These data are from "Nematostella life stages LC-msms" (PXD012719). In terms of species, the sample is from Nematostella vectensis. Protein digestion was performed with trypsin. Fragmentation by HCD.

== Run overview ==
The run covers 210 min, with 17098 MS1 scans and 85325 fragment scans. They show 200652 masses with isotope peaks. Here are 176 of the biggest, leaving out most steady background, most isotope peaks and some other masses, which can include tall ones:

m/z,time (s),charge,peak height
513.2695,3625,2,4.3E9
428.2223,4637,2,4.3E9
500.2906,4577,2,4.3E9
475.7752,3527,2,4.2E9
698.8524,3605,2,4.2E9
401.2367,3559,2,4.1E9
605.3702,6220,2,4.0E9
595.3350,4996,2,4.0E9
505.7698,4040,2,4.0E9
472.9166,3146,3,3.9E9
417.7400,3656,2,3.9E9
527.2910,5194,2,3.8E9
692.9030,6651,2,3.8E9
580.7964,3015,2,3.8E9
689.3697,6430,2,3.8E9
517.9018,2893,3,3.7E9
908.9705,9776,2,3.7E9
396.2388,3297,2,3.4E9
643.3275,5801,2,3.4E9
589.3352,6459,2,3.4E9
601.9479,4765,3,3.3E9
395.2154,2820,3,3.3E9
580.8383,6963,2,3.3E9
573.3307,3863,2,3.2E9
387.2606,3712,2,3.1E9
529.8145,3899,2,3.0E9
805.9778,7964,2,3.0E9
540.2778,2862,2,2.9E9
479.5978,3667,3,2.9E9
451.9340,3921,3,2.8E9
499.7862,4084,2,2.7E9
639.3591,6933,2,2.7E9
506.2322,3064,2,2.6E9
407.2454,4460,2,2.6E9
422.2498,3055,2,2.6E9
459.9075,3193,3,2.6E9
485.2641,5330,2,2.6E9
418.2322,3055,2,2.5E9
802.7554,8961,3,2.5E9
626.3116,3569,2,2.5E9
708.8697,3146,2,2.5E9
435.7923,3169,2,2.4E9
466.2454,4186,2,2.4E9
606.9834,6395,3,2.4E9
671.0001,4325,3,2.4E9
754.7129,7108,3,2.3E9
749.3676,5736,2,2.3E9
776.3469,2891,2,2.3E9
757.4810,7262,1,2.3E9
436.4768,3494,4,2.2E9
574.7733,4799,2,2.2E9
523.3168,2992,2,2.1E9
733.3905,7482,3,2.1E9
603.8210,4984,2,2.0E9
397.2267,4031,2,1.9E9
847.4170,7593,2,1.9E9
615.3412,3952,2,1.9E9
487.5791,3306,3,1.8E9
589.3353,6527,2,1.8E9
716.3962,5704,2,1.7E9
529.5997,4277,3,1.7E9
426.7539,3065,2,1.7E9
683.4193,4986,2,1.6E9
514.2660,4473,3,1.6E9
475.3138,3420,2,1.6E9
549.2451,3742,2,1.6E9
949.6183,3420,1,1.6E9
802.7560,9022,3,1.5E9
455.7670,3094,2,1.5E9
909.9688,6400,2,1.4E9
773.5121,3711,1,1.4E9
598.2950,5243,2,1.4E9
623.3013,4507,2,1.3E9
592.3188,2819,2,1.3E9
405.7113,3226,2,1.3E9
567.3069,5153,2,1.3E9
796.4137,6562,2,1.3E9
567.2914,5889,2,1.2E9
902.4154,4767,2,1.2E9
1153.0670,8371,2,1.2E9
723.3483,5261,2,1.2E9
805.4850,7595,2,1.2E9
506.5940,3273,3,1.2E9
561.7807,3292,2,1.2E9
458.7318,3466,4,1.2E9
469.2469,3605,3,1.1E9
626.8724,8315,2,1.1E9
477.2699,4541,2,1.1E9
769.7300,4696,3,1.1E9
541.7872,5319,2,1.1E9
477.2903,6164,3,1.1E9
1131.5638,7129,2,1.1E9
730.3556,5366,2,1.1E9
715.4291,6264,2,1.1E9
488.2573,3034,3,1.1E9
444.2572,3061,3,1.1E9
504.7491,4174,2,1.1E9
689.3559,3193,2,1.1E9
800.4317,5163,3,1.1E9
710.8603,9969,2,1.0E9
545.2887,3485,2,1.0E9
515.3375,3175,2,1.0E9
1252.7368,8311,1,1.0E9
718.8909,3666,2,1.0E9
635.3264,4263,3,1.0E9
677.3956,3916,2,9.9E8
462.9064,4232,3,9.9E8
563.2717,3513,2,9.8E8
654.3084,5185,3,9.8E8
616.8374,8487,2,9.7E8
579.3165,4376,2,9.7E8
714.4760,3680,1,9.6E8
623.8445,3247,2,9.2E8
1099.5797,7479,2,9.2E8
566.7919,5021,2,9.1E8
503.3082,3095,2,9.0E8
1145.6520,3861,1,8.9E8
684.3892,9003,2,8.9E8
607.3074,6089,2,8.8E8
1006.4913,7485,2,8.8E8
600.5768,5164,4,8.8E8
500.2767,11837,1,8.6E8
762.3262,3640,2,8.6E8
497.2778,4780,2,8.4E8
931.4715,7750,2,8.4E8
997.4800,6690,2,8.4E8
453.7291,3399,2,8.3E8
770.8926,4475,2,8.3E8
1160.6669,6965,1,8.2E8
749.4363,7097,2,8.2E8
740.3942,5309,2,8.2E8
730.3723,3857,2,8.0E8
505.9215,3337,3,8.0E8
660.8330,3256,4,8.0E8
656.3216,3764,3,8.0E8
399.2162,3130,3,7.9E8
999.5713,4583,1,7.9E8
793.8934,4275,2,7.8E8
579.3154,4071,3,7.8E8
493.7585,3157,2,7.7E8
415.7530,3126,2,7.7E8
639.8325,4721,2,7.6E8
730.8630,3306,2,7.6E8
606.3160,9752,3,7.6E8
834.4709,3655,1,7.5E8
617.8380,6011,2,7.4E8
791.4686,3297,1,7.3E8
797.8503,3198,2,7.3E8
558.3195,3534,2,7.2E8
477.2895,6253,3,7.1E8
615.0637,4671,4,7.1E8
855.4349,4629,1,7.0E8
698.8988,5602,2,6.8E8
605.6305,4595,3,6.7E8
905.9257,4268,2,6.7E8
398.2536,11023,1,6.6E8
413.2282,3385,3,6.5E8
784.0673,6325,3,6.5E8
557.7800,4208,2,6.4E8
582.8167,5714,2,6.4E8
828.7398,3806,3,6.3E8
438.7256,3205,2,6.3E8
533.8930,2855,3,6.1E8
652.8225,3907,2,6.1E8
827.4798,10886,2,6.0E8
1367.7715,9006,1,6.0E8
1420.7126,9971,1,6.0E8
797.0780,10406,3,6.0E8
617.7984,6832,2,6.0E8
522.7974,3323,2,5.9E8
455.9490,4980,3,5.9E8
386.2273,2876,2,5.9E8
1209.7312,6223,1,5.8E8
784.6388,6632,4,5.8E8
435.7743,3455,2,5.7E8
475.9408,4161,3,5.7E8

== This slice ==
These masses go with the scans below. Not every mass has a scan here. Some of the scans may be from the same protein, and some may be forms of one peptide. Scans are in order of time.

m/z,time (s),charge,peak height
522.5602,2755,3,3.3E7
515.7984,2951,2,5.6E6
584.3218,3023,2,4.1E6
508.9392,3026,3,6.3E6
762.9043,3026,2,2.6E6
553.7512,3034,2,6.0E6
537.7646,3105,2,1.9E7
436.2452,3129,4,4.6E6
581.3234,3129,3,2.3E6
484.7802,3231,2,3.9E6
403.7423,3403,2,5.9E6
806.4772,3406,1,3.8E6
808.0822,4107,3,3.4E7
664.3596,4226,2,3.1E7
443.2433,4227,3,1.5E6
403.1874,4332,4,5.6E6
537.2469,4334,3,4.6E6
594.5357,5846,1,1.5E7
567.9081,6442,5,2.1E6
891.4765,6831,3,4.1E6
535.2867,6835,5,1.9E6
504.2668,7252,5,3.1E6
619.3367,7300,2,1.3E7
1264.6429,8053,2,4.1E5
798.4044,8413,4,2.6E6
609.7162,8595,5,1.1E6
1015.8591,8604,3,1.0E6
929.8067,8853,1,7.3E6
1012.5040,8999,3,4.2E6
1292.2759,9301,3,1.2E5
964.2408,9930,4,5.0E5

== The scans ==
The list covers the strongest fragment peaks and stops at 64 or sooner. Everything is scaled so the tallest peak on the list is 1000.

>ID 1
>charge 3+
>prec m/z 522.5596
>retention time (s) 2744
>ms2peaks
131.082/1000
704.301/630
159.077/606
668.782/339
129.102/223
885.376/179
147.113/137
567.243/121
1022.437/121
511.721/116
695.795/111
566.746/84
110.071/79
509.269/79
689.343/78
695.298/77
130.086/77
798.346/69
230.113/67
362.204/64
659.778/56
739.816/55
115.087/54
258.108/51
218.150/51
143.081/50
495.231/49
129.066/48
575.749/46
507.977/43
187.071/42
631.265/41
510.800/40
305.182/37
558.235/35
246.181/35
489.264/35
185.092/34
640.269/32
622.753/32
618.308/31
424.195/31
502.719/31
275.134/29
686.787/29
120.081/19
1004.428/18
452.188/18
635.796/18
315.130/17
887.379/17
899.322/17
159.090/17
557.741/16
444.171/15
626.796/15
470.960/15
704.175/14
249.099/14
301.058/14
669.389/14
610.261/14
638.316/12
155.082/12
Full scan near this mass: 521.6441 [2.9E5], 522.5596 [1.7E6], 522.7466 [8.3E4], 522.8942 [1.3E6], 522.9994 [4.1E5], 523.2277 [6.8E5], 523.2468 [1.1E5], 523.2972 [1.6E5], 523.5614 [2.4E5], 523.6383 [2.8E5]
Proposed sequence: SAAGEQHSC[Carbamidomethyl]EFGSAK [0.99]
Peak identities: 110.071 -> H immonium; 115.087 -> internal-AA-CO; 120.081 -> F immonium; 129.066 -> internal-AG; 129.102 -> y1-H2O; 130.086 -> y1-NH3; 131.082 -> a2; 143.081 -> internal-AA; 147.113 -> y1; 159.077 -> b2; 187.071 -> internal-GE; 218.150 -> y2; 230.113 -> b3; 258.108 -> internal-EQ; 305.182 -> y3; 315.130 -> internal-GEQ; 362.204 -> y4; 452.188 -> internal-GEQH; 502.719 -> y9-H2O²⁺; 509.269 -> y5; 511.721 -> y9²⁺; 566.746 -> y10-H2O²⁺; 567.243 -> y10-NH3²⁺; 575.749 -> y10²⁺; 631.265 -> y11-H2O²⁺; 638.316 -> y6; 640.269 -> y11²⁺; 659.778 -> y12-H2O²⁺; 668.782 -> y12²⁺; 695.298 -> y13-H2O²⁺; 695.795 -> y13-NH3²⁺; 704.301 -> y13²⁺; 739.816 -> y14²⁺; 798.346 -> y7; 885.376 -> y8; 1004.428 -> y9-H2O; 1022.437 -> y9

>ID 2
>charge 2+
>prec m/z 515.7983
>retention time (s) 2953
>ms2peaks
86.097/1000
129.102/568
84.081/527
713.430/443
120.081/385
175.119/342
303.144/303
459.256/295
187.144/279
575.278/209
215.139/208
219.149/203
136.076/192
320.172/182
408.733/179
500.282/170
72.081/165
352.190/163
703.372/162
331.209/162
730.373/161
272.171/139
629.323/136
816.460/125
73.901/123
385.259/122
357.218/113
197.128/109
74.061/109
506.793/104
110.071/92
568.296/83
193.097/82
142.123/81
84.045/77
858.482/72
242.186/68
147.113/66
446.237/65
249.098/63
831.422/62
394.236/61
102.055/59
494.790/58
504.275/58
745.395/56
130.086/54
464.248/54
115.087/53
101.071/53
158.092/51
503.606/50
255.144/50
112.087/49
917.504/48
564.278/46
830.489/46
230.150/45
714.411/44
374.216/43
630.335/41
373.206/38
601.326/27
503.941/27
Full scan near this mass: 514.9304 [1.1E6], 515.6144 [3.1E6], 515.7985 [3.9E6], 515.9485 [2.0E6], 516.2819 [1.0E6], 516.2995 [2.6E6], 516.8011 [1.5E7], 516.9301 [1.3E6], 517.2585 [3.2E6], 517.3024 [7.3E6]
Proposed sequence: ITLKEDGVR [0.99]
Peak identities: 72.081 -> V immonium; 74.061 -> T immonium; 84.045 -> E-H2O immonium; 84.081 -> K-NH3 immonium; 86.097 -> L/I immonium; 102.055 -> E immonium; 112.087 -> R-NH3 immonium; 158.092 -> y1-NH3; 175.119 -> y1; 187.144 -> a2; 197.128 -> b2-H2O; 215.139 -> b2; 331.209 -> y3; 352.190 -> y6²⁺; 408.733 -> y7²⁺; 446.237 -> y4; 459.256 -> y8²⁺; 506.793 -> precursor-H2O²⁺; 575.278 -> y5; 703.372 -> y6; 816.460 -> y7; 917.504 -> y8

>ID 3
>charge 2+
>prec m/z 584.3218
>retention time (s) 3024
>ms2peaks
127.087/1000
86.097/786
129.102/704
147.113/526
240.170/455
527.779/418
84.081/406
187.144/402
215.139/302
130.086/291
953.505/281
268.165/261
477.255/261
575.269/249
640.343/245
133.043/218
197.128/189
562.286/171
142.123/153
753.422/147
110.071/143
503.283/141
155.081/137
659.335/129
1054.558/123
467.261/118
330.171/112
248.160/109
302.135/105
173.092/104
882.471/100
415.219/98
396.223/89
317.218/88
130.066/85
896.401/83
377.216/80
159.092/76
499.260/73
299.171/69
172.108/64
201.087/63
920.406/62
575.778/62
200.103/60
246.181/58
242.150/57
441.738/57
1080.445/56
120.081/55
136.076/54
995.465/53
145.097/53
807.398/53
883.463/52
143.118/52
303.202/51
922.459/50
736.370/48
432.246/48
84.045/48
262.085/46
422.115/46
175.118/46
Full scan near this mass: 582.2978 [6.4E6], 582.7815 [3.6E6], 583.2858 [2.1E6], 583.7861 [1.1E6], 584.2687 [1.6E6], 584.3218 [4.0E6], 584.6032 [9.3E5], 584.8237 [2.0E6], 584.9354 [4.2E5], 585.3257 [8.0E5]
Proposed sequence: ITAELHADAVK [0.99]
Peak identities: 84.045 -> E-H2O immonium; 84.081 -> K-NH3 immonium; 86.097 -> L/I immonium; 110.071 -> H immonium; 129.102 -> y1-H2O; 130.086 -> y1-NH3; 145.097 -> internal-TA-CO; 147.113 -> y1; 155.081 -> internal-TA-H2O; 173.092 -> internal-TA; 187.144 -> a2; 197.128 -> b2-H2O; 201.087 -> internal-AE; 215.139 -> b2; 246.181 -> y2; 268.165 -> b3-H2O; 302.135 -> internal-TAE; 317.218 -> y3; 377.216 -> y7²⁺; 415.219 -> b4; 432.246 -> y4; 441.738 -> y8²⁺; 477.255 -> y9²⁺; 503.283 -> y5; 527.779 -> y10²⁺; 640.343 -> y6; 753.422 -> y7; 882.471 -> y8; 922.459 -> b9; 953.505 -> y9; 1054.558 -> y10

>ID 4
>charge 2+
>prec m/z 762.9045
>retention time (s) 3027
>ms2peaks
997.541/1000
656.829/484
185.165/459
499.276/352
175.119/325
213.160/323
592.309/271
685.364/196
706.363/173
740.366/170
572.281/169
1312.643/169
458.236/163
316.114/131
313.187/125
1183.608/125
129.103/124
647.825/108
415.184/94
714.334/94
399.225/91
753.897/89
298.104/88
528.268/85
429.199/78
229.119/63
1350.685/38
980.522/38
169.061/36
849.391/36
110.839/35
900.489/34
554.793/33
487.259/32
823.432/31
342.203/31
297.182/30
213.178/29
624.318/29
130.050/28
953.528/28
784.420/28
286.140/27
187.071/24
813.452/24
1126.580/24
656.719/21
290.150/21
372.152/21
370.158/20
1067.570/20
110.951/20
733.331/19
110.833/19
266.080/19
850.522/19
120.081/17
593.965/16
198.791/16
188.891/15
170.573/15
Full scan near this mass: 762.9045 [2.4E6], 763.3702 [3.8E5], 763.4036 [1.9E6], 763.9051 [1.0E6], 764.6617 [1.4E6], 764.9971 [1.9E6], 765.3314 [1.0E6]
Proposed sequence: IVEGEPSKINPADR [0.99]
Peak identities: 169.061 -> internal-EG-H2O; 175.119 -> y1; 185.165 -> a2; 187.071 -> internal-EG; 213.160 -> b2; 229.119 -> internal-VE; 286.140 -> internal-VEG; 290.150 -> y2; 298.104 -> internal-EGE-H2O; 313.187 -> internal-PSK; 316.114 -> internal-EGE; 342.203 -> b3; 399.225 -> b4; 415.184 -> internal-VEGE; 458.236 -> y4; 499.276 -> y9²⁺; 528.268 -> b5; 554.793 -> y10-H2O²⁺; 572.281 -> y5; 592.309 -> y11²⁺; 647.825 -> y12-H2O²⁺; 656.829 -> y12²⁺; 685.364 -> y6; 706.363 -> y13²⁺; 753.897 -> precursor-H2O²⁺; 813.452 -> y7; 823.432 -> b8-NH3; 900.489 -> y8; 953.528 -> b9; 980.522 -> y9-NH3; 997.541 -> y9; 1067.570 -> b10; 1126.580 -> y10; 1183.608 -> y11; 1312.643 -> y12; 1350.685 -> b13

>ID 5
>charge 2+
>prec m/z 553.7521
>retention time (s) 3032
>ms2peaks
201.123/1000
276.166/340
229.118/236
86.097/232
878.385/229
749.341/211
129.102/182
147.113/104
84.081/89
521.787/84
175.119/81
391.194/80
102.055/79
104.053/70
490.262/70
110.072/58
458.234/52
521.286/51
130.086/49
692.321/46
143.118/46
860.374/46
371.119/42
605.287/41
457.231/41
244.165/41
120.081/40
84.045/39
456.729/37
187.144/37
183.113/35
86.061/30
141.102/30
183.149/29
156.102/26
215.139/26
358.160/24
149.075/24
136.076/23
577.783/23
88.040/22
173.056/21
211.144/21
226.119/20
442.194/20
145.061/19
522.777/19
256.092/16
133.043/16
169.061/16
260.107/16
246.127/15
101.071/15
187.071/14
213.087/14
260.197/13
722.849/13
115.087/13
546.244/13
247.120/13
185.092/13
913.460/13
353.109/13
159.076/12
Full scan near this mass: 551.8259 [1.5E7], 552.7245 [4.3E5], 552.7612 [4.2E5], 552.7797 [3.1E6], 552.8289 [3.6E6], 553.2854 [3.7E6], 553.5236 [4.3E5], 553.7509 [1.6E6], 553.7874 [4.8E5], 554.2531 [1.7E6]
Proposed sequence: DIEGSDVDTR [0.99]
Peak identities: 84.045 -> E-H2O immonium; 86.097 -> L/I immonium; 88.040 -> a1; 102.055 -> E immonium; 145.061 -> internal-GS; 159.076 -> internal-EG-CO; 169.061 -> internal-EG-H2O; 175.119 -> y1; 187.071 -> internal-EG; 201.123 -> a2; 229.118 -> b2; 276.166 -> y2; 358.160 -> b3; 391.194 -> y3; 490.262 -> y4; 605.287 -> y5; 692.321 -> y6; 749.341 -> y7; 860.374 -> y8-H2O; 878.385 -> y8

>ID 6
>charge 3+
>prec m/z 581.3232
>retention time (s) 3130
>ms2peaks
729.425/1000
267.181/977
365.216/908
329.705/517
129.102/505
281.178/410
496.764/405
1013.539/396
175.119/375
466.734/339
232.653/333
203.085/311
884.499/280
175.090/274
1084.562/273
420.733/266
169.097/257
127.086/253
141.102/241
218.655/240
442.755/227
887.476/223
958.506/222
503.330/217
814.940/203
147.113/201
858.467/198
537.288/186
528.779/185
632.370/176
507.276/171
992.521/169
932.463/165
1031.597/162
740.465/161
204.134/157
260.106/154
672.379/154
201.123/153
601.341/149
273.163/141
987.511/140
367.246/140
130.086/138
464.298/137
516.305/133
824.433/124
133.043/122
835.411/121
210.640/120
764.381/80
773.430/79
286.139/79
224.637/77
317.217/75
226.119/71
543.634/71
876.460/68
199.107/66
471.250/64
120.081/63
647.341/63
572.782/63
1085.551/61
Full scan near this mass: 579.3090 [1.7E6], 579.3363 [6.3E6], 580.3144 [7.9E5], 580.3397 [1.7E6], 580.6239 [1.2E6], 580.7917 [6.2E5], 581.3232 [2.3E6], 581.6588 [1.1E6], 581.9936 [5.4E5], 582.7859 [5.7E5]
Proposed sequence: LPRPPPPEEPESLKR [0.99]
Peak identities: 175.119 -> y1; 201.123 -> internal-SL; 232.653 -> b4²⁺; 281.178 -> b5²⁺; 329.705 -> b6²⁺; 365.216 -> y6²⁺; 367.246 -> b3; 420.733 -> y7-H2O²⁺; 442.755 -> b8²⁺; 464.298 -> b4; 503.330 -> y4; 507.276 -> b9²⁺; 543.634 -> y14³⁺; 632.370 -> y5; 729.425 -> y6; 814.940 -> y14²⁺; 858.467 -> y7; 884.499 -> b8; 987.511 -> y8; 1013.539 -> b9; 1084.562 -> y9

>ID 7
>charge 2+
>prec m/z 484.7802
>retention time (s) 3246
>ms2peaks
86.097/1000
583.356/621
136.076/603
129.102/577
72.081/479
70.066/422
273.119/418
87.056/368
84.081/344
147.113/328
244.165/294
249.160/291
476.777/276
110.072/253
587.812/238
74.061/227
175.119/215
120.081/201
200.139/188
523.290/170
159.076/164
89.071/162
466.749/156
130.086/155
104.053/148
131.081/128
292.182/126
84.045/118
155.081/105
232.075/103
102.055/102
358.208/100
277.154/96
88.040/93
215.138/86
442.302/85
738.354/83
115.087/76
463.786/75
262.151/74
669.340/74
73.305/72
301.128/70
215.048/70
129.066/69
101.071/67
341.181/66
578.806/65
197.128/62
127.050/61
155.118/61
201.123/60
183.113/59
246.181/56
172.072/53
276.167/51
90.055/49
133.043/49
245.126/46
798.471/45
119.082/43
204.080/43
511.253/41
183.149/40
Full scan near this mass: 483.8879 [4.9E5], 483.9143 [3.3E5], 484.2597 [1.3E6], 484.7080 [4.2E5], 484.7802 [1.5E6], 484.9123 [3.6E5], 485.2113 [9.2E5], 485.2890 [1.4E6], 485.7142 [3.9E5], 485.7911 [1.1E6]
Proposed sequence: TGNIPPLTR [0.98]
Peak identities: 70.066 -> P immonium; 74.061 -> a1; 86.097 -> L/I immonium; 87.056 -> N immonium; 131.081 -> a2; 159.076 -> b2; 175.119 -> y1; 245.126 -> a3; 273.119 -> b3; 276.167 -> y2; 292.182 -> y5²⁺; 583.356 -> y5

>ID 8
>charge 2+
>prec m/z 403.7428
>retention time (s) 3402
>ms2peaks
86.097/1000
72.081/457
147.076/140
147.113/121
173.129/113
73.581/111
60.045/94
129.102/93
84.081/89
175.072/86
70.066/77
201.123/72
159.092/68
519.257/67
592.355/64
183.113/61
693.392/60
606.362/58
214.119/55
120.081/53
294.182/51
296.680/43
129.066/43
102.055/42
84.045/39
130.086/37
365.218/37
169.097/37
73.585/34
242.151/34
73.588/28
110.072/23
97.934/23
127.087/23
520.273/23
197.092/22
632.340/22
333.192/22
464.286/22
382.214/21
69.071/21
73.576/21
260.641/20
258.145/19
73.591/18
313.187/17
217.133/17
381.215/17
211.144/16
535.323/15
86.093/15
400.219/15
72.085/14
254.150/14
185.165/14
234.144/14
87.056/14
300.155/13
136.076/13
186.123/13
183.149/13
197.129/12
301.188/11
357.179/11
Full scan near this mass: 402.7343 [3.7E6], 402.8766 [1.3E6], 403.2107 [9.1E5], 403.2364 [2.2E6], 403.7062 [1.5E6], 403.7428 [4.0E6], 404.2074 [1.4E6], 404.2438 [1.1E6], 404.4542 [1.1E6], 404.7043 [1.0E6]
Proposed sequence: ISAAVAFK [0.99]
Peak identities: 60.045 -> S immonium; 72.081 -> V immonium; 84.081 -> K-NH3 immonium; 86.097 -> L/I immonium; 120.081 -> F immonium; 129.102 -> y1-H2O; 130.086 -> y1-NH3; 147.113 -> y1; 173.129 -> a2; 183.113 -> b2-H2O; 201.123 -> b2; 242.151 -> internal-AAV; 254.150 -> b3-H2O; 294.182 -> y2; 313.187 -> internal-AAVA; 365.218 -> y3; 464.286 -> y4; 535.323 -> y5; 606.362 -> y6; 693.392 -> y7

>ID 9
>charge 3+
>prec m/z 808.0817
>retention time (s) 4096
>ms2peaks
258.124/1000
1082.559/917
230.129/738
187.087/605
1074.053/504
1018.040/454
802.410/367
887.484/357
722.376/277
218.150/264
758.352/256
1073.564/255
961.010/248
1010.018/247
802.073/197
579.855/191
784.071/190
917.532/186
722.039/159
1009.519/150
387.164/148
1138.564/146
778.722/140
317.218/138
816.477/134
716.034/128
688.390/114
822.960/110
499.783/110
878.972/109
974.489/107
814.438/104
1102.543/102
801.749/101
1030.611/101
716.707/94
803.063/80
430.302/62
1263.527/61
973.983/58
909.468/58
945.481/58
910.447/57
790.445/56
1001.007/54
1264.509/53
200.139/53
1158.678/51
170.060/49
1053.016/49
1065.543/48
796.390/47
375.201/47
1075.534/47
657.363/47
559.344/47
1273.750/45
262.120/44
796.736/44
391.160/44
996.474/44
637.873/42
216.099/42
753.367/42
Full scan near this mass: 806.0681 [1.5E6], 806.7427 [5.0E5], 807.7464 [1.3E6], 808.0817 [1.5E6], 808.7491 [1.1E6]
Proposed sequence: no peptide assigned

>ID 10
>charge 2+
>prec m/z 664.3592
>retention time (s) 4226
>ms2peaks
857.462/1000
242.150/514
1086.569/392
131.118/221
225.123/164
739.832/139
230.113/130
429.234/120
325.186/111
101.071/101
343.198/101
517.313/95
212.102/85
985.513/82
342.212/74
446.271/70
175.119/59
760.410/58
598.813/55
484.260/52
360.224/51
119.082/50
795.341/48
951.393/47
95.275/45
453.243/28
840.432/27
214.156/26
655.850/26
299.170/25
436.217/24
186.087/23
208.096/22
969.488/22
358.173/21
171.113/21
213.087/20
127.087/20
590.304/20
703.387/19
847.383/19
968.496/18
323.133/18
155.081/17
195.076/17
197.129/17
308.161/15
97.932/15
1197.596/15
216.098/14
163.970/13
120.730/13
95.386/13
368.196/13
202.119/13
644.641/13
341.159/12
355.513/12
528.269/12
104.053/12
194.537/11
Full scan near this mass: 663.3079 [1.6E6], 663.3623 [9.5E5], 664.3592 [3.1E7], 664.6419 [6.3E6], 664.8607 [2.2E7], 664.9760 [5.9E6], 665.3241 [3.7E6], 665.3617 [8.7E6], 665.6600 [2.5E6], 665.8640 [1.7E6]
Proposed sequence: IQTQPGWAGTLR [0.99]
Peak identities: 101.071 -> Q immonium; 127.087 -> internal-PG-CO; 155.081 -> internal-PG; 175.119 -> y1; 202.119 -> internal-QT-CO; 212.102 -> internal-QT-H2O; 214.156 -> a2; 225.123 -> b2-NH3; 230.113 -> internal-QT; 242.150 -> b2; 325.186 -> b3-H2O; 341.159 -> internal-PGW; 343.198 -> b3; 358.173 -> internal-QTQ; 429.234 -> y8²⁺; 446.271 -> y4; 453.243 -> b4-H2O; 484.260 -> y9-H2O²⁺; 517.313 -> y5; 598.813 -> y11-H2O²⁺; 655.850 -> precursor-NH3²⁺; 703.387 -> y6; 760.410 -> y7; 840.432 -> y8-NH3; 857.462 -> y8; 968.496 -> y9-NH3; 985.513 -> y9; 1086.569 -> y10; 1197.596 -> y11-NH3

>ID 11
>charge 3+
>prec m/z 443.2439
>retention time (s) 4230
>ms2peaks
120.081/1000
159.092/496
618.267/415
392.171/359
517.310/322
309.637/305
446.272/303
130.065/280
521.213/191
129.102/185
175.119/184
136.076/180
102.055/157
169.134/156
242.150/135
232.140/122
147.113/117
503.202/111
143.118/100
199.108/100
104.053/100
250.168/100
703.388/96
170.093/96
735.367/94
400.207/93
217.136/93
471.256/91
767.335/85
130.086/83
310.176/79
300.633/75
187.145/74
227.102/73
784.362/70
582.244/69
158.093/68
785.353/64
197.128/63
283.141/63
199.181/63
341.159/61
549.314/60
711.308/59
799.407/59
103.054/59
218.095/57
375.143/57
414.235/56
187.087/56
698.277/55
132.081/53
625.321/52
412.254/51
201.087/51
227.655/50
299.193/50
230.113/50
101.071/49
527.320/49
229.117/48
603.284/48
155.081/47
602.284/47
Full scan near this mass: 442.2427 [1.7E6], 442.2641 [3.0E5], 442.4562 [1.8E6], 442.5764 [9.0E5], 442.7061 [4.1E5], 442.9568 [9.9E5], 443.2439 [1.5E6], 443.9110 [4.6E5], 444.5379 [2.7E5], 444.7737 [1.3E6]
Same neutral mass as scan 10, in a different charge state and at about the same time. The peaks in common include scan 10's b2, y1, y4, y5 and y6.
Proposed sequence: IQTQPGWAGTLR [0.99]
Peak identities: 101.071 -> Q immonium; 158.093 -> y1-NH3; 159.092 -> W immonium; 175.119 -> y1; 230.113 -> internal-AGT; 242.150 -> b2; 283.141 -> internal-QPG; 341.159 -> internal-PGW; 446.272 -> y4; 471.256 -> b4; 517.310 -> y5; 703.388 -> y6

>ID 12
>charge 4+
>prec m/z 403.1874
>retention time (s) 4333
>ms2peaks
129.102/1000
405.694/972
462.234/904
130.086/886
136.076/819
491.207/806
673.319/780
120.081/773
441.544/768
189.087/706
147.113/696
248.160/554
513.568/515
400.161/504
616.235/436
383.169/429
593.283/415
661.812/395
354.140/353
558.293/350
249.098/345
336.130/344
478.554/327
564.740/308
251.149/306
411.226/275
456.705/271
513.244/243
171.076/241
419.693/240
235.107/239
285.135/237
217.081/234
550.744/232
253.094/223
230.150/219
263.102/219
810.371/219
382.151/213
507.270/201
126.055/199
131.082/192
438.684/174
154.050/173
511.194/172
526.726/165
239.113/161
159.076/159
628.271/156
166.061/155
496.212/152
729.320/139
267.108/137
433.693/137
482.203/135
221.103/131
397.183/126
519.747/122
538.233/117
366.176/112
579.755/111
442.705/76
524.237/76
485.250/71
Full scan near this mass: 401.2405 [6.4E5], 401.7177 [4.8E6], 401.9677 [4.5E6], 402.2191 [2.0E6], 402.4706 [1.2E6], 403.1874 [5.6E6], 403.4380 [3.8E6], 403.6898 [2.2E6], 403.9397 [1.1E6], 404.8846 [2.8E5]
Proposed sequence: ASEHFDLHDFYTK [0.99]
Peak identities: 120.081 -> F immonium; 129.102 -> y1-H2O; 130.086 -> y1-NH3; 131.082 -> a2; 136.076 -> Y immonium; 147.113 -> y1; 159.076 -> b2; 189.087 -> internal-SE-CO; 217.081 -> internal-SE; 230.150 -> y2-H2O; 235.107 -> internal-FD-CO; 239.113 -> internal-EH-CO; 248.160 -> y2; 249.098 -> internal-EH-H2O; 251.149 -> internal-LH; 253.094 -> internal-HD; 263.102 -> internal-FD; 267.108 -> internal-EH; 285.135 -> internal-HF; 336.130 -> internal-SEH-H2O; 354.140 -> internal-SEH; 366.176 -> internal-DLH; 397.183 -> y6-NH3²⁺; 400.161 -> internal-HFD; 405.694 -> y6²⁺; 411.226 -> y3; 441.544 -> y10³⁺; 462.234 -> y7²⁺; 513.244 -> internal-HFDL; 513.568 -> y12³⁺; 519.747 -> y8²⁺; 526.726 -> b9²⁺; 558.293 -> y4; 593.283 -> y9²⁺; 661.812 -> y10²⁺; 673.319 -> y5; 810.371 -> y6

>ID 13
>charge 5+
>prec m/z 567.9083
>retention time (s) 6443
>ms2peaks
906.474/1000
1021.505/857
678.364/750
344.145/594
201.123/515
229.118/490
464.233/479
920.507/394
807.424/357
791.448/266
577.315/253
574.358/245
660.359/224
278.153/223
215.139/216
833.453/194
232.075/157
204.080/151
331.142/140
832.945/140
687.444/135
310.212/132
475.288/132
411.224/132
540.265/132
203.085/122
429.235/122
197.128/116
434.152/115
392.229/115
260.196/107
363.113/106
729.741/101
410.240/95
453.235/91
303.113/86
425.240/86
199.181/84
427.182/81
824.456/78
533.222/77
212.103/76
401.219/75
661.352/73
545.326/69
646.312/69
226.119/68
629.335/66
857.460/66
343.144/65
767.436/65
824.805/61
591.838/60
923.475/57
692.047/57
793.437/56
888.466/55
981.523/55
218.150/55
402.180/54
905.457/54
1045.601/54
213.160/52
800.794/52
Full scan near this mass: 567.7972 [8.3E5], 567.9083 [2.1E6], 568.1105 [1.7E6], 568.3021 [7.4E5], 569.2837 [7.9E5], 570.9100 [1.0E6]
Proposed sequence: unknown
A peptide near this m/z would explain some peaks: ITLFDADVLK (2+), giving 215.139 -> b2; 260.196 -> y2; 475.288 -> b4; 545.326 -> y5; 660.359 -> y6; 661.352 -> b6; 807.424 -> y7; 920.507 -> y8

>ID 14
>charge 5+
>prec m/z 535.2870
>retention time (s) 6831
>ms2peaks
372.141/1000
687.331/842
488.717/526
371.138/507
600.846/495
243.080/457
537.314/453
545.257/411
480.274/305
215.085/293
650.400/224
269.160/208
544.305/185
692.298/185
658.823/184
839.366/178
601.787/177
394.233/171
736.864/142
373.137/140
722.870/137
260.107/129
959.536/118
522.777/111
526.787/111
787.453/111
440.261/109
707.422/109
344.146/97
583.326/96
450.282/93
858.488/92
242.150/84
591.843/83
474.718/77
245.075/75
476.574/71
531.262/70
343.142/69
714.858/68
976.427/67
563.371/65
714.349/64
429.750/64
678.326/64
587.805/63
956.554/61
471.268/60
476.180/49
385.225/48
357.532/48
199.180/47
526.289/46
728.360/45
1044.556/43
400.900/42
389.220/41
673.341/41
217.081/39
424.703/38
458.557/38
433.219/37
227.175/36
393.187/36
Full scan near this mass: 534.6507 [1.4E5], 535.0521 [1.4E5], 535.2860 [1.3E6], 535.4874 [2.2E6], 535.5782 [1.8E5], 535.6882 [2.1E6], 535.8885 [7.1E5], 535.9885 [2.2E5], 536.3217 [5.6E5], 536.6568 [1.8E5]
Proposed sequence: RFESGDFHLINGVLQTAHSLFKR [0.99]
Peak identities: 199.180 -> internal-LI-CO; 217.081 -> internal-ES; 227.175 -> internal-LI; 242.150 -> internal-LQ; 385.225 -> y6-H2O²⁺; 394.233 -> y6²⁺; 400.900 -> y10³⁺; 429.750 -> y7²⁺; 433.219 -> b3; 450.282 -> y3; 458.557 -> b12³⁺; 471.268 -> y8-H2O²⁺; 480.274 -> y8²⁺; 488.717 -> b8²⁺; 544.305 -> y9²⁺; 545.257 -> b9²⁺; 563.371 -> y4; 591.843 -> y10-H2O²⁺; 600.846 -> y10²⁺; 650.400 -> y5; 658.823 -> b11²⁺; 678.326 -> b12-H2O²⁺; 687.331 -> b12²⁺; 692.298 -> b6; 728.360 -> b13-NH3²⁺; 736.864 -> b13²⁺; 787.453 -> y6; 839.366 -> b7; 858.488 -> y7; 959.536 -> y8; 976.427 -> b8

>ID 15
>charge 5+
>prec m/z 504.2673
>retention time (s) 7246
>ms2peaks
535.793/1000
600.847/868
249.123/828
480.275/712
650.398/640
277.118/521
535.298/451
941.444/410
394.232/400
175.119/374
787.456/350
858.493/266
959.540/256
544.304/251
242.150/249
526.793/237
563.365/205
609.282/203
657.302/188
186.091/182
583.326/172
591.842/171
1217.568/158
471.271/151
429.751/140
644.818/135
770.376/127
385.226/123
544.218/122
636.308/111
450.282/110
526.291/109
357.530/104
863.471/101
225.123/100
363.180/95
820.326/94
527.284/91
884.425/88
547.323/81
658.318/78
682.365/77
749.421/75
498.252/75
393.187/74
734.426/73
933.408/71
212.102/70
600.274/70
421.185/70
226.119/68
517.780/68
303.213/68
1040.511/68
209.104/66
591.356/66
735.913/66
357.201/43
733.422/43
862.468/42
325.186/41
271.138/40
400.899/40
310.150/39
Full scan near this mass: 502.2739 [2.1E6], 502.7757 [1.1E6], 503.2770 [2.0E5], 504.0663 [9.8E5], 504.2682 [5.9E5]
Proposed sequence: FESGDFHLINGVLQTAHSLFKR with an M+1 precursor [0.99]
Peak identities: 175.119 -> y1; 209.104 -> internal-AH; 242.150 -> internal-LQ; 249.123 -> a2; 271.138 -> internal-NGV; 277.118 -> b2; 303.213 -> y2; 310.150 -> internal-TAH; 385.226 -> y6-H2O²⁺; 394.232 -> y6²⁺; 400.899 -> y10³⁺; 429.751 -> y7²⁺; 450.282 -> y3; 471.271 -> y8-H2O²⁺; 480.275 -> y8²⁺; 535.298 -> y9-H2O²⁺; 535.793 -> y9-NH3²⁺; 544.304 -> y9²⁺; 563.365 -> y4; 591.842 -> y10-H2O²⁺; 600.274 -> b11-H2O²⁺; 600.847 -> y10²⁺; 609.282 -> b11²⁺; 650.398 -> y5; 735.913 -> y13²⁺; 770.376 -> b14-H2O²⁺; 787.456 -> y6; 820.326 -> b7; 858.493 -> y7; 933.408 -> b8; 959.540 -> y8; 1217.568 -> b11

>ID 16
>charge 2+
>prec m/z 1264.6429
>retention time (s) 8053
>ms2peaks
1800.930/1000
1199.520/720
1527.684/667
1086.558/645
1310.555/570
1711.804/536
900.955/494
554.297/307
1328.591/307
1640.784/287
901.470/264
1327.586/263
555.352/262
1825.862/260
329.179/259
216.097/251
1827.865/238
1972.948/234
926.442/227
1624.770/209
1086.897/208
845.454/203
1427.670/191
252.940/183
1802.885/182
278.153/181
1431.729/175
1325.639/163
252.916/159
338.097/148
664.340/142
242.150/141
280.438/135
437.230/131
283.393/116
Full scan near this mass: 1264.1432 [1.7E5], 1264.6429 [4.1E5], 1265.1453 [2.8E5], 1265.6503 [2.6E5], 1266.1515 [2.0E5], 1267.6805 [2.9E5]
Proposed sequence: LLTNLFNALTVQGSEENEYIMK with an M+1 precursor [0.90]
Peak identities: 216.097 -> internal-TN; 278.153 -> y2; 329.179 -> internal-LTN; 554.297 -> y4; 555.352 -> b5; 926.442 -> y7; 1199.520 -> y10; 1310.555 -> y11-NH3; 1327.586 -> y11; 1328.591 -> y11+i; 1527.684 -> y13; 1640.784 -> y14; 1711.804 -> y15; 1825.862 -> y16; 1972.948 -> y17

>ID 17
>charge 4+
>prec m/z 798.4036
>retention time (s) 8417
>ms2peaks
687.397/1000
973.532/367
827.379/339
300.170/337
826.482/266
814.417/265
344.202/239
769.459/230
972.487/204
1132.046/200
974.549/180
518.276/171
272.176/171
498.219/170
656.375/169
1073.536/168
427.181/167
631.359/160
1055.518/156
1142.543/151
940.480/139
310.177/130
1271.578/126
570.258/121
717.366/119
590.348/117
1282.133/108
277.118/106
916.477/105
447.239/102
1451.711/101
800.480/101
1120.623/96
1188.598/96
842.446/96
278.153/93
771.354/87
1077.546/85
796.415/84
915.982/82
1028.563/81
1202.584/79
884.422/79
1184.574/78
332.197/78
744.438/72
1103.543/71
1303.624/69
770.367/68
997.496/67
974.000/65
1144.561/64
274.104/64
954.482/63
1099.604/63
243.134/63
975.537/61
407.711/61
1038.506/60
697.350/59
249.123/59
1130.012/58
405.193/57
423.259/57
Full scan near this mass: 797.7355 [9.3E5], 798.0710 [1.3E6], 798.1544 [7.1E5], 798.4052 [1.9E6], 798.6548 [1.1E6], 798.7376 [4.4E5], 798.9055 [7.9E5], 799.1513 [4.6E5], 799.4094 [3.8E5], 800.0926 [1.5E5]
Proposed sequence: QLSDAISVIGMEDFPDKWEDLLPGMVKR with an M+1 precursor [0.90]
Peak identities: 274.104 -> internal-SDA; 344.202 -> y6²⁺; 427.181 -> b4-NH3; 498.219 -> b5-NH3; 590.348 -> y5; 687.397 -> y6; 697.350 -> b7-H2O; 796.415 -> b8-H2O; 800.480 -> y7; 814.417 -> b8; 842.446 -> y14²⁺; 915.982 -> y15²⁺; 916.477 -> y15²⁺+i; 954.482 -> y25³⁺; 1103.543 -> y18²⁺; 1130.012 -> b20-H2O²⁺; 1132.046 -> y19²⁺; 1188.598 -> y20²⁺

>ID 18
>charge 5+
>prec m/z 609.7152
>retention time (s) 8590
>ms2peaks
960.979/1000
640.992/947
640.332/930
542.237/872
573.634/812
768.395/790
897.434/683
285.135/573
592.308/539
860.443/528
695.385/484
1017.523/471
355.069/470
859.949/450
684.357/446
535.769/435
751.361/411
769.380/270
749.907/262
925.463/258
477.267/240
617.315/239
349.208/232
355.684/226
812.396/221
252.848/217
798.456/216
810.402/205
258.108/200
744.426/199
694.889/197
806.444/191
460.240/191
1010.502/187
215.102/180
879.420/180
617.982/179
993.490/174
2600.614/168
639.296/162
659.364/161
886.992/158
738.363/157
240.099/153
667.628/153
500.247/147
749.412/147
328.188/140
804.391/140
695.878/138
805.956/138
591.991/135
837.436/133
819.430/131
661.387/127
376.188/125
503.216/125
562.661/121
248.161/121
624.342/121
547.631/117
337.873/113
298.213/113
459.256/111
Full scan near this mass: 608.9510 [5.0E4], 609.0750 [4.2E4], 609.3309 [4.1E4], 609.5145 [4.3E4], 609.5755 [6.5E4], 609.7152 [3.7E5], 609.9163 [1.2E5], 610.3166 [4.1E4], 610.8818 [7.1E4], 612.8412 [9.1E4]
Proposed sequence: FHEQPVIAIFHHYVMALLEQYQTTK with an M+1 precursor [0.99]
Peak identities: 240.099 -> internal-EQ-H2O; 248.161 -> y2; 258.108 -> internal-EQ; 285.135 -> b2; 298.213 -> internal-IAI; 349.208 -> y3; 376.188 -> y6-NH3²⁺; 459.256 -> y4-H2O; 460.240 -> y4-NH3; 477.267 -> y4; 542.237 -> b4; 573.634 -> b14³⁺; 617.315 -> b15³⁺; 639.296 -> b5; 640.332 -> y5; 640.992 -> b16³⁺; 738.363 -> b6; 751.361 -> y6-NH3; 768.395 -> y6; 810.402 -> b13²⁺; 859.949 -> b14²⁺; 879.420 -> y7-H2O; 897.434 -> y7; 925.463 -> b15²⁺; 960.979 -> b16²⁺; 993.490 -> y8-NH3; 1010.502 -> y8; 1017.523 -> b17²⁺

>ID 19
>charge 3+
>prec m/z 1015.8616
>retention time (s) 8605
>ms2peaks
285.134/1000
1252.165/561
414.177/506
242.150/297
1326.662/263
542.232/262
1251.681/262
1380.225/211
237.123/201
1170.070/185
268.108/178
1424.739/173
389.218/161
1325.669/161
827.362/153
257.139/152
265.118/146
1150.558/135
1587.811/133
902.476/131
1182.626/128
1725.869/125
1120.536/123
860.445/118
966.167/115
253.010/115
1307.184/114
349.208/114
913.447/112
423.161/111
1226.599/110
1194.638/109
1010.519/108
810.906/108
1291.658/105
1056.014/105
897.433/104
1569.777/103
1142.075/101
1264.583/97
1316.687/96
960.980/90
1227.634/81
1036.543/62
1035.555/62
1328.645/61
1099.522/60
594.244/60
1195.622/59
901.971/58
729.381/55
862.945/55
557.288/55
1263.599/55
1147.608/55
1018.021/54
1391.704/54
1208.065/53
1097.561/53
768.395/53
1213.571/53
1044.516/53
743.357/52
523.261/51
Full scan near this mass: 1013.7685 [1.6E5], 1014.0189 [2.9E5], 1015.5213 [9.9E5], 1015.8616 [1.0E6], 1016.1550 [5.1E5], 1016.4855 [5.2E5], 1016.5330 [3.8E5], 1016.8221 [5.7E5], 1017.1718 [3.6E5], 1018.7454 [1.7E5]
Proposed sequence: FHEQPVIAIFHHYVMALLEQYQTTK with an M+2 precursor [0.99]
Peak identities: 257.139 -> a2; 285.134 -> b2; 349.208 -> y3; 414.177 -> b3; 542.232 -> b4; 768.395 -> y6; 862.945 -> y14²⁺; 897.433 -> y7; 960.980 -> b16²⁺; 966.167 -> y24³⁺; 1010.519 -> y8; 1035.555 -> b9; 1182.626 -> b10; 1194.638 -> y10; 1251.681 -> y21²⁺; 1307.184 -> y22-NH3²⁺; 1325.669 -> y11; 1326.662 -> y11+i; 1380.225 -> y23²⁺; 1424.739 -> y12; 1569.777 -> y13-H2O; 1587.811 -> y13

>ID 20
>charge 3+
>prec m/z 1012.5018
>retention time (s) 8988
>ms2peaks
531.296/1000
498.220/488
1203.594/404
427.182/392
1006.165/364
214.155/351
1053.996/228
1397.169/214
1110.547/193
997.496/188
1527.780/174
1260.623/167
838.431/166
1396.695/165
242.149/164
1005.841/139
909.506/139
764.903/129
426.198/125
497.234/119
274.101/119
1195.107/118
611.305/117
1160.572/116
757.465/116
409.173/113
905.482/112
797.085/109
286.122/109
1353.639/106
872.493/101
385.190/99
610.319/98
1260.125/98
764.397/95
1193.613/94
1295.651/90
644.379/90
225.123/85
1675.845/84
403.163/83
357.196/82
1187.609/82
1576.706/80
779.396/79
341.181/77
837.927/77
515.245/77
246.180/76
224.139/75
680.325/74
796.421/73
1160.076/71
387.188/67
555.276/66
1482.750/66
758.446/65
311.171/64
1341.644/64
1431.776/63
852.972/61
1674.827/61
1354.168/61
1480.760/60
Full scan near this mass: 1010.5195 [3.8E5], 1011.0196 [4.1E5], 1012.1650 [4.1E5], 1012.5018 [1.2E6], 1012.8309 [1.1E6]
Proposed sequence: QLSDAISVIGMEDFPDKWEDLLPGMVK with an M+2 precursor [0.99]
Peak identities: 214.155 -> a2; 224.139 -> b2-H2O; 225.123 -> b2-NH3; 242.149 -> b2; 246.180 -> y2; 274.101 -> internal-SDA; 286.122 -> internal-PGM; 311.171 -> b3-H2O; 341.181 -> internal-PDK; 385.190 -> internal-PGMV; 387.188 -> internal-LSDA; 426.198 -> b4-H2O; 427.182 -> b4-NH3; 497.234 -> b5-H2O; 498.220 -> b5-NH3; 515.245 -> b5; 531.296 -> y5; 610.319 -> b6-H2O; 611.305 -> b6-NH3; 644.379 -> y6; 757.465 -> y7; 764.397 -> y13²⁺; 764.903 -> y13²⁺+i; 796.421 -> b8-H2O; 837.927 -> y14²⁺; 838.431 -> y14²⁺+i; 872.493 -> y8; 909.506 -> b9-H2O; 1005.841 -> precursor-H2O³⁺; 1006.165 -> precursor-NH3³⁺; 1053.996 -> y18²⁺; 1110.547 -> y19²⁺; 1160.076 -> y20²⁺; 1160.572 -> y20²⁺+i; 1187.609 -> y10; 1203.594 -> y21²⁺; 1260.125 -> y22²⁺; 1260.623 -> y22²⁺+i; 1295.651 -> y23²⁺; 1341.644 -> b13-H2O; 1396.695 -> y25²⁺; 1527.780 -> y13; 1674.827 -> y14; 1675.845 -> y14+i

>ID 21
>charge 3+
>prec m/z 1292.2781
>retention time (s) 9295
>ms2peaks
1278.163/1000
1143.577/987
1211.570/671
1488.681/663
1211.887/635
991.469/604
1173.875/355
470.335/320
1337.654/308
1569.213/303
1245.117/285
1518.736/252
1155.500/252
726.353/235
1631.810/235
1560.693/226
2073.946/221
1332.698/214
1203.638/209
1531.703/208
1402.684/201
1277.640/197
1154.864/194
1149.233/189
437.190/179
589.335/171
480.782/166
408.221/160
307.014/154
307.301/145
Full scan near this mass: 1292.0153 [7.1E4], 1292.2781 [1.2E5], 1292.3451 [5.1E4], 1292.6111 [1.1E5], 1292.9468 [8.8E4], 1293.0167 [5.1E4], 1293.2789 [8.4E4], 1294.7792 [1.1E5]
Proposed sequence: LELGPTQC[Carbamidomethyl]GDEWSDPELMALLDAELVHQFGNNFK with an M+1 precursor [0.60]
Peak identities: 408.221 -> y3; 726.353 -> y6; 991.469 -> y8; 1143.577 -> y20²⁺; 1203.638 -> y10; 1337.654 -> y23²⁺; 1518.736 -> y13; 1631.810 -> y14

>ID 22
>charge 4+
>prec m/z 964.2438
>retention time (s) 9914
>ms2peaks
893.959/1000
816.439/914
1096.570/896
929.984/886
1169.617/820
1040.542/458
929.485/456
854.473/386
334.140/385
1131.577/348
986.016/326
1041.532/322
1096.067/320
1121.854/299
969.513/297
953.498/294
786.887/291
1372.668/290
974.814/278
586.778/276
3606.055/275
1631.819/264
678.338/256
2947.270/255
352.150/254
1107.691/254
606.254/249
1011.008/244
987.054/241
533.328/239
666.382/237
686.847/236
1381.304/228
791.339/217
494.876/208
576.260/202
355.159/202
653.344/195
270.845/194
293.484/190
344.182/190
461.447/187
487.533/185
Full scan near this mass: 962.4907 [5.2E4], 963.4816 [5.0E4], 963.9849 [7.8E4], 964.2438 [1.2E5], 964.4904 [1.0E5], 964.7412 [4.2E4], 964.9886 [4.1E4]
Proposed sequence: SEC[Carbamidomethyl]TKPEQLVVTFAAGYIAGVFC[Carbamidomethyl]AIVSHPADTVVSK with an M+2 precursor [0.90]
Peak identities: 355.159 -> internal-PEQ; 533.328 -> y5; 586.778 -> b10²⁺; 606.254 -> b5; 666.382 -> internal-PEQLVV; 678.338 -> b12-NH3²⁺; 686.847 -> b12²⁺; 786.887 -> b14-H2O²⁺; 816.439 -> y8; 893.959 -> y17²⁺; 929.485 -> y18²⁺; 929.984 -> y18²⁺+i; 953.498 -> y9; 986.016 -> y19²⁺; 1040.542 -> y10; 1096.067 -> y21²⁺; 1096.570 -> y21²⁺+i; 1131.577 -> y22²⁺; 1372.668 -> b12

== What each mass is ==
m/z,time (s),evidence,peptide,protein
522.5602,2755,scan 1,SAAGEQHSC[Carbamidomethyl]EFGSAK,"Phosphate carrier protein, mitochondrial (A7SWV8)"
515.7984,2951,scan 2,ITLKEDGVR,"Phosphate carrier protein, mitochondrial (A7SWV8)"
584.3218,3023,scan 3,ITAELHADAVK,Exportin-2 (A7S4K7)
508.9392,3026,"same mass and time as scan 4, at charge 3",IVEGEPSKINPADR,Exportin-2 (A7S4K7)
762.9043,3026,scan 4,IVEGEPSKINPADR,Exportin-2 (A7S4K7)
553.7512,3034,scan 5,DIEGSDVDTR,Exportin-2 (A7S4K7)
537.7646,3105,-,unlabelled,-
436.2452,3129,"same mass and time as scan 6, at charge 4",LPRPPPPEEPESLKR,"Phosphate carrier protein, mitochondrial (A7SWV8)"
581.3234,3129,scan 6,LPRPPPPEEPESLKR,"Phosphate carrier protein, mitochondrial (A7SWV8)"
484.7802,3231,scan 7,TGNIPPLTR,Exportin-2 (A7S4K7)
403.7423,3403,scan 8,ISAAVAFK,Exportin-2 (A7S4K7)
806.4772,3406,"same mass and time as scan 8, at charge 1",ISAAVAFK,Exportin-2 (A7S4K7)
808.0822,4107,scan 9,unlabelled,-
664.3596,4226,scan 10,IQTQPGWAGTLR,"Phosphate carrier protein, mitochondrial (A7SWV8)"
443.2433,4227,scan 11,IQTQPGWAGTLR,"Phosphate carrier protein, mitochondrial (A7SWV8)"
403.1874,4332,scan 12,ASEHFDLHDFYTK,Exportin-2 (A7S4K7)
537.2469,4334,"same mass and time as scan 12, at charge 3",ASEHFDLHDFYTK,Exportin-2 (A7S4K7)
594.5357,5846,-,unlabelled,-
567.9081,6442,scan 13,unlabelled,-
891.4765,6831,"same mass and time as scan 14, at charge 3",RFESGDFHLINGVLQTAHSLFKR,Exportin-2 (A7S4K7)
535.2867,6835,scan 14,RFESGDFHLINGVLQTAHSLFKR,Exportin-2 (A7S4K7)
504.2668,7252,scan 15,FESGDFHLINGVLQTAHSLFKR with an M+1 precursor,Exportin-2 (A7S4K7)
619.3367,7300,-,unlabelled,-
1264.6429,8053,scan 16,LLTNLFNALTVQGSEENEYIMK with an M+1 precursor,Exportin-2 (A7S4K7)
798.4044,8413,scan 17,QLSDAISVIGMEDFPDKWEDLLPGMVKR with an M+1 precursor,Exportin-2 (A7S4K7)
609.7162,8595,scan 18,FHEQPVIAIFHHYVMALLEQYQTTK with an M+1 precursor,Exportin-2 (A7S4K7)
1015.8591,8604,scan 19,FHEQPVIAIFHHYVMALLEQYQTTK with an M+2 precursor,Exportin-2 (A7S4K7)
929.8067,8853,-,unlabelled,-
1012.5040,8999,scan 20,QLSDAISVIGMEDFPDKWEDLLPGMVK with an M+2 precursor,Exportin-2 (A7S4K7)
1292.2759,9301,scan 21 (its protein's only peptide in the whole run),LELGPTQC[Carbamidomethyl]GDEWSDPELMALLDAELVHQFGNNFK with an M+1 precursor (uncertain),"GTP cyclohydrolase 1 feedback regulatory protein (A7SW52), if the peptide is right (rests on one peptide)"
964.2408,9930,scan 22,SEC[Carbamidomethyl]TKPEQLVVTFAAGYIAGVFC[Carbamidomethyl]AIVSHPADTVVSK with an M+2 precursor,"Phosphate carrier protein, mitochondrial (A7SWV8)"

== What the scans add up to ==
- Scans 1, 2, 6, 10, 11 and 22: 5 peptides of Phosphate carrier protein, mitochondrial (NEMVEDRAFT_v1g194342, A7SWV8). These scans cover residues 39-53, 99-107, 180-191, 245-280 and 332-346 of its 355 residues.
- Scans 3, 4, 5, 7, 8, 12, 14, 15, 16, 17, 18, 19 and 20: 12 peptides of Exportin-2 (NEMVEDRAFT_v1g185581, A7S4K7). These scans cover residues 18-25, 34-47, 68-117, 331-340, 354-378, 409-421, 511-532, 656-664 and 902-912 of its 926 residues.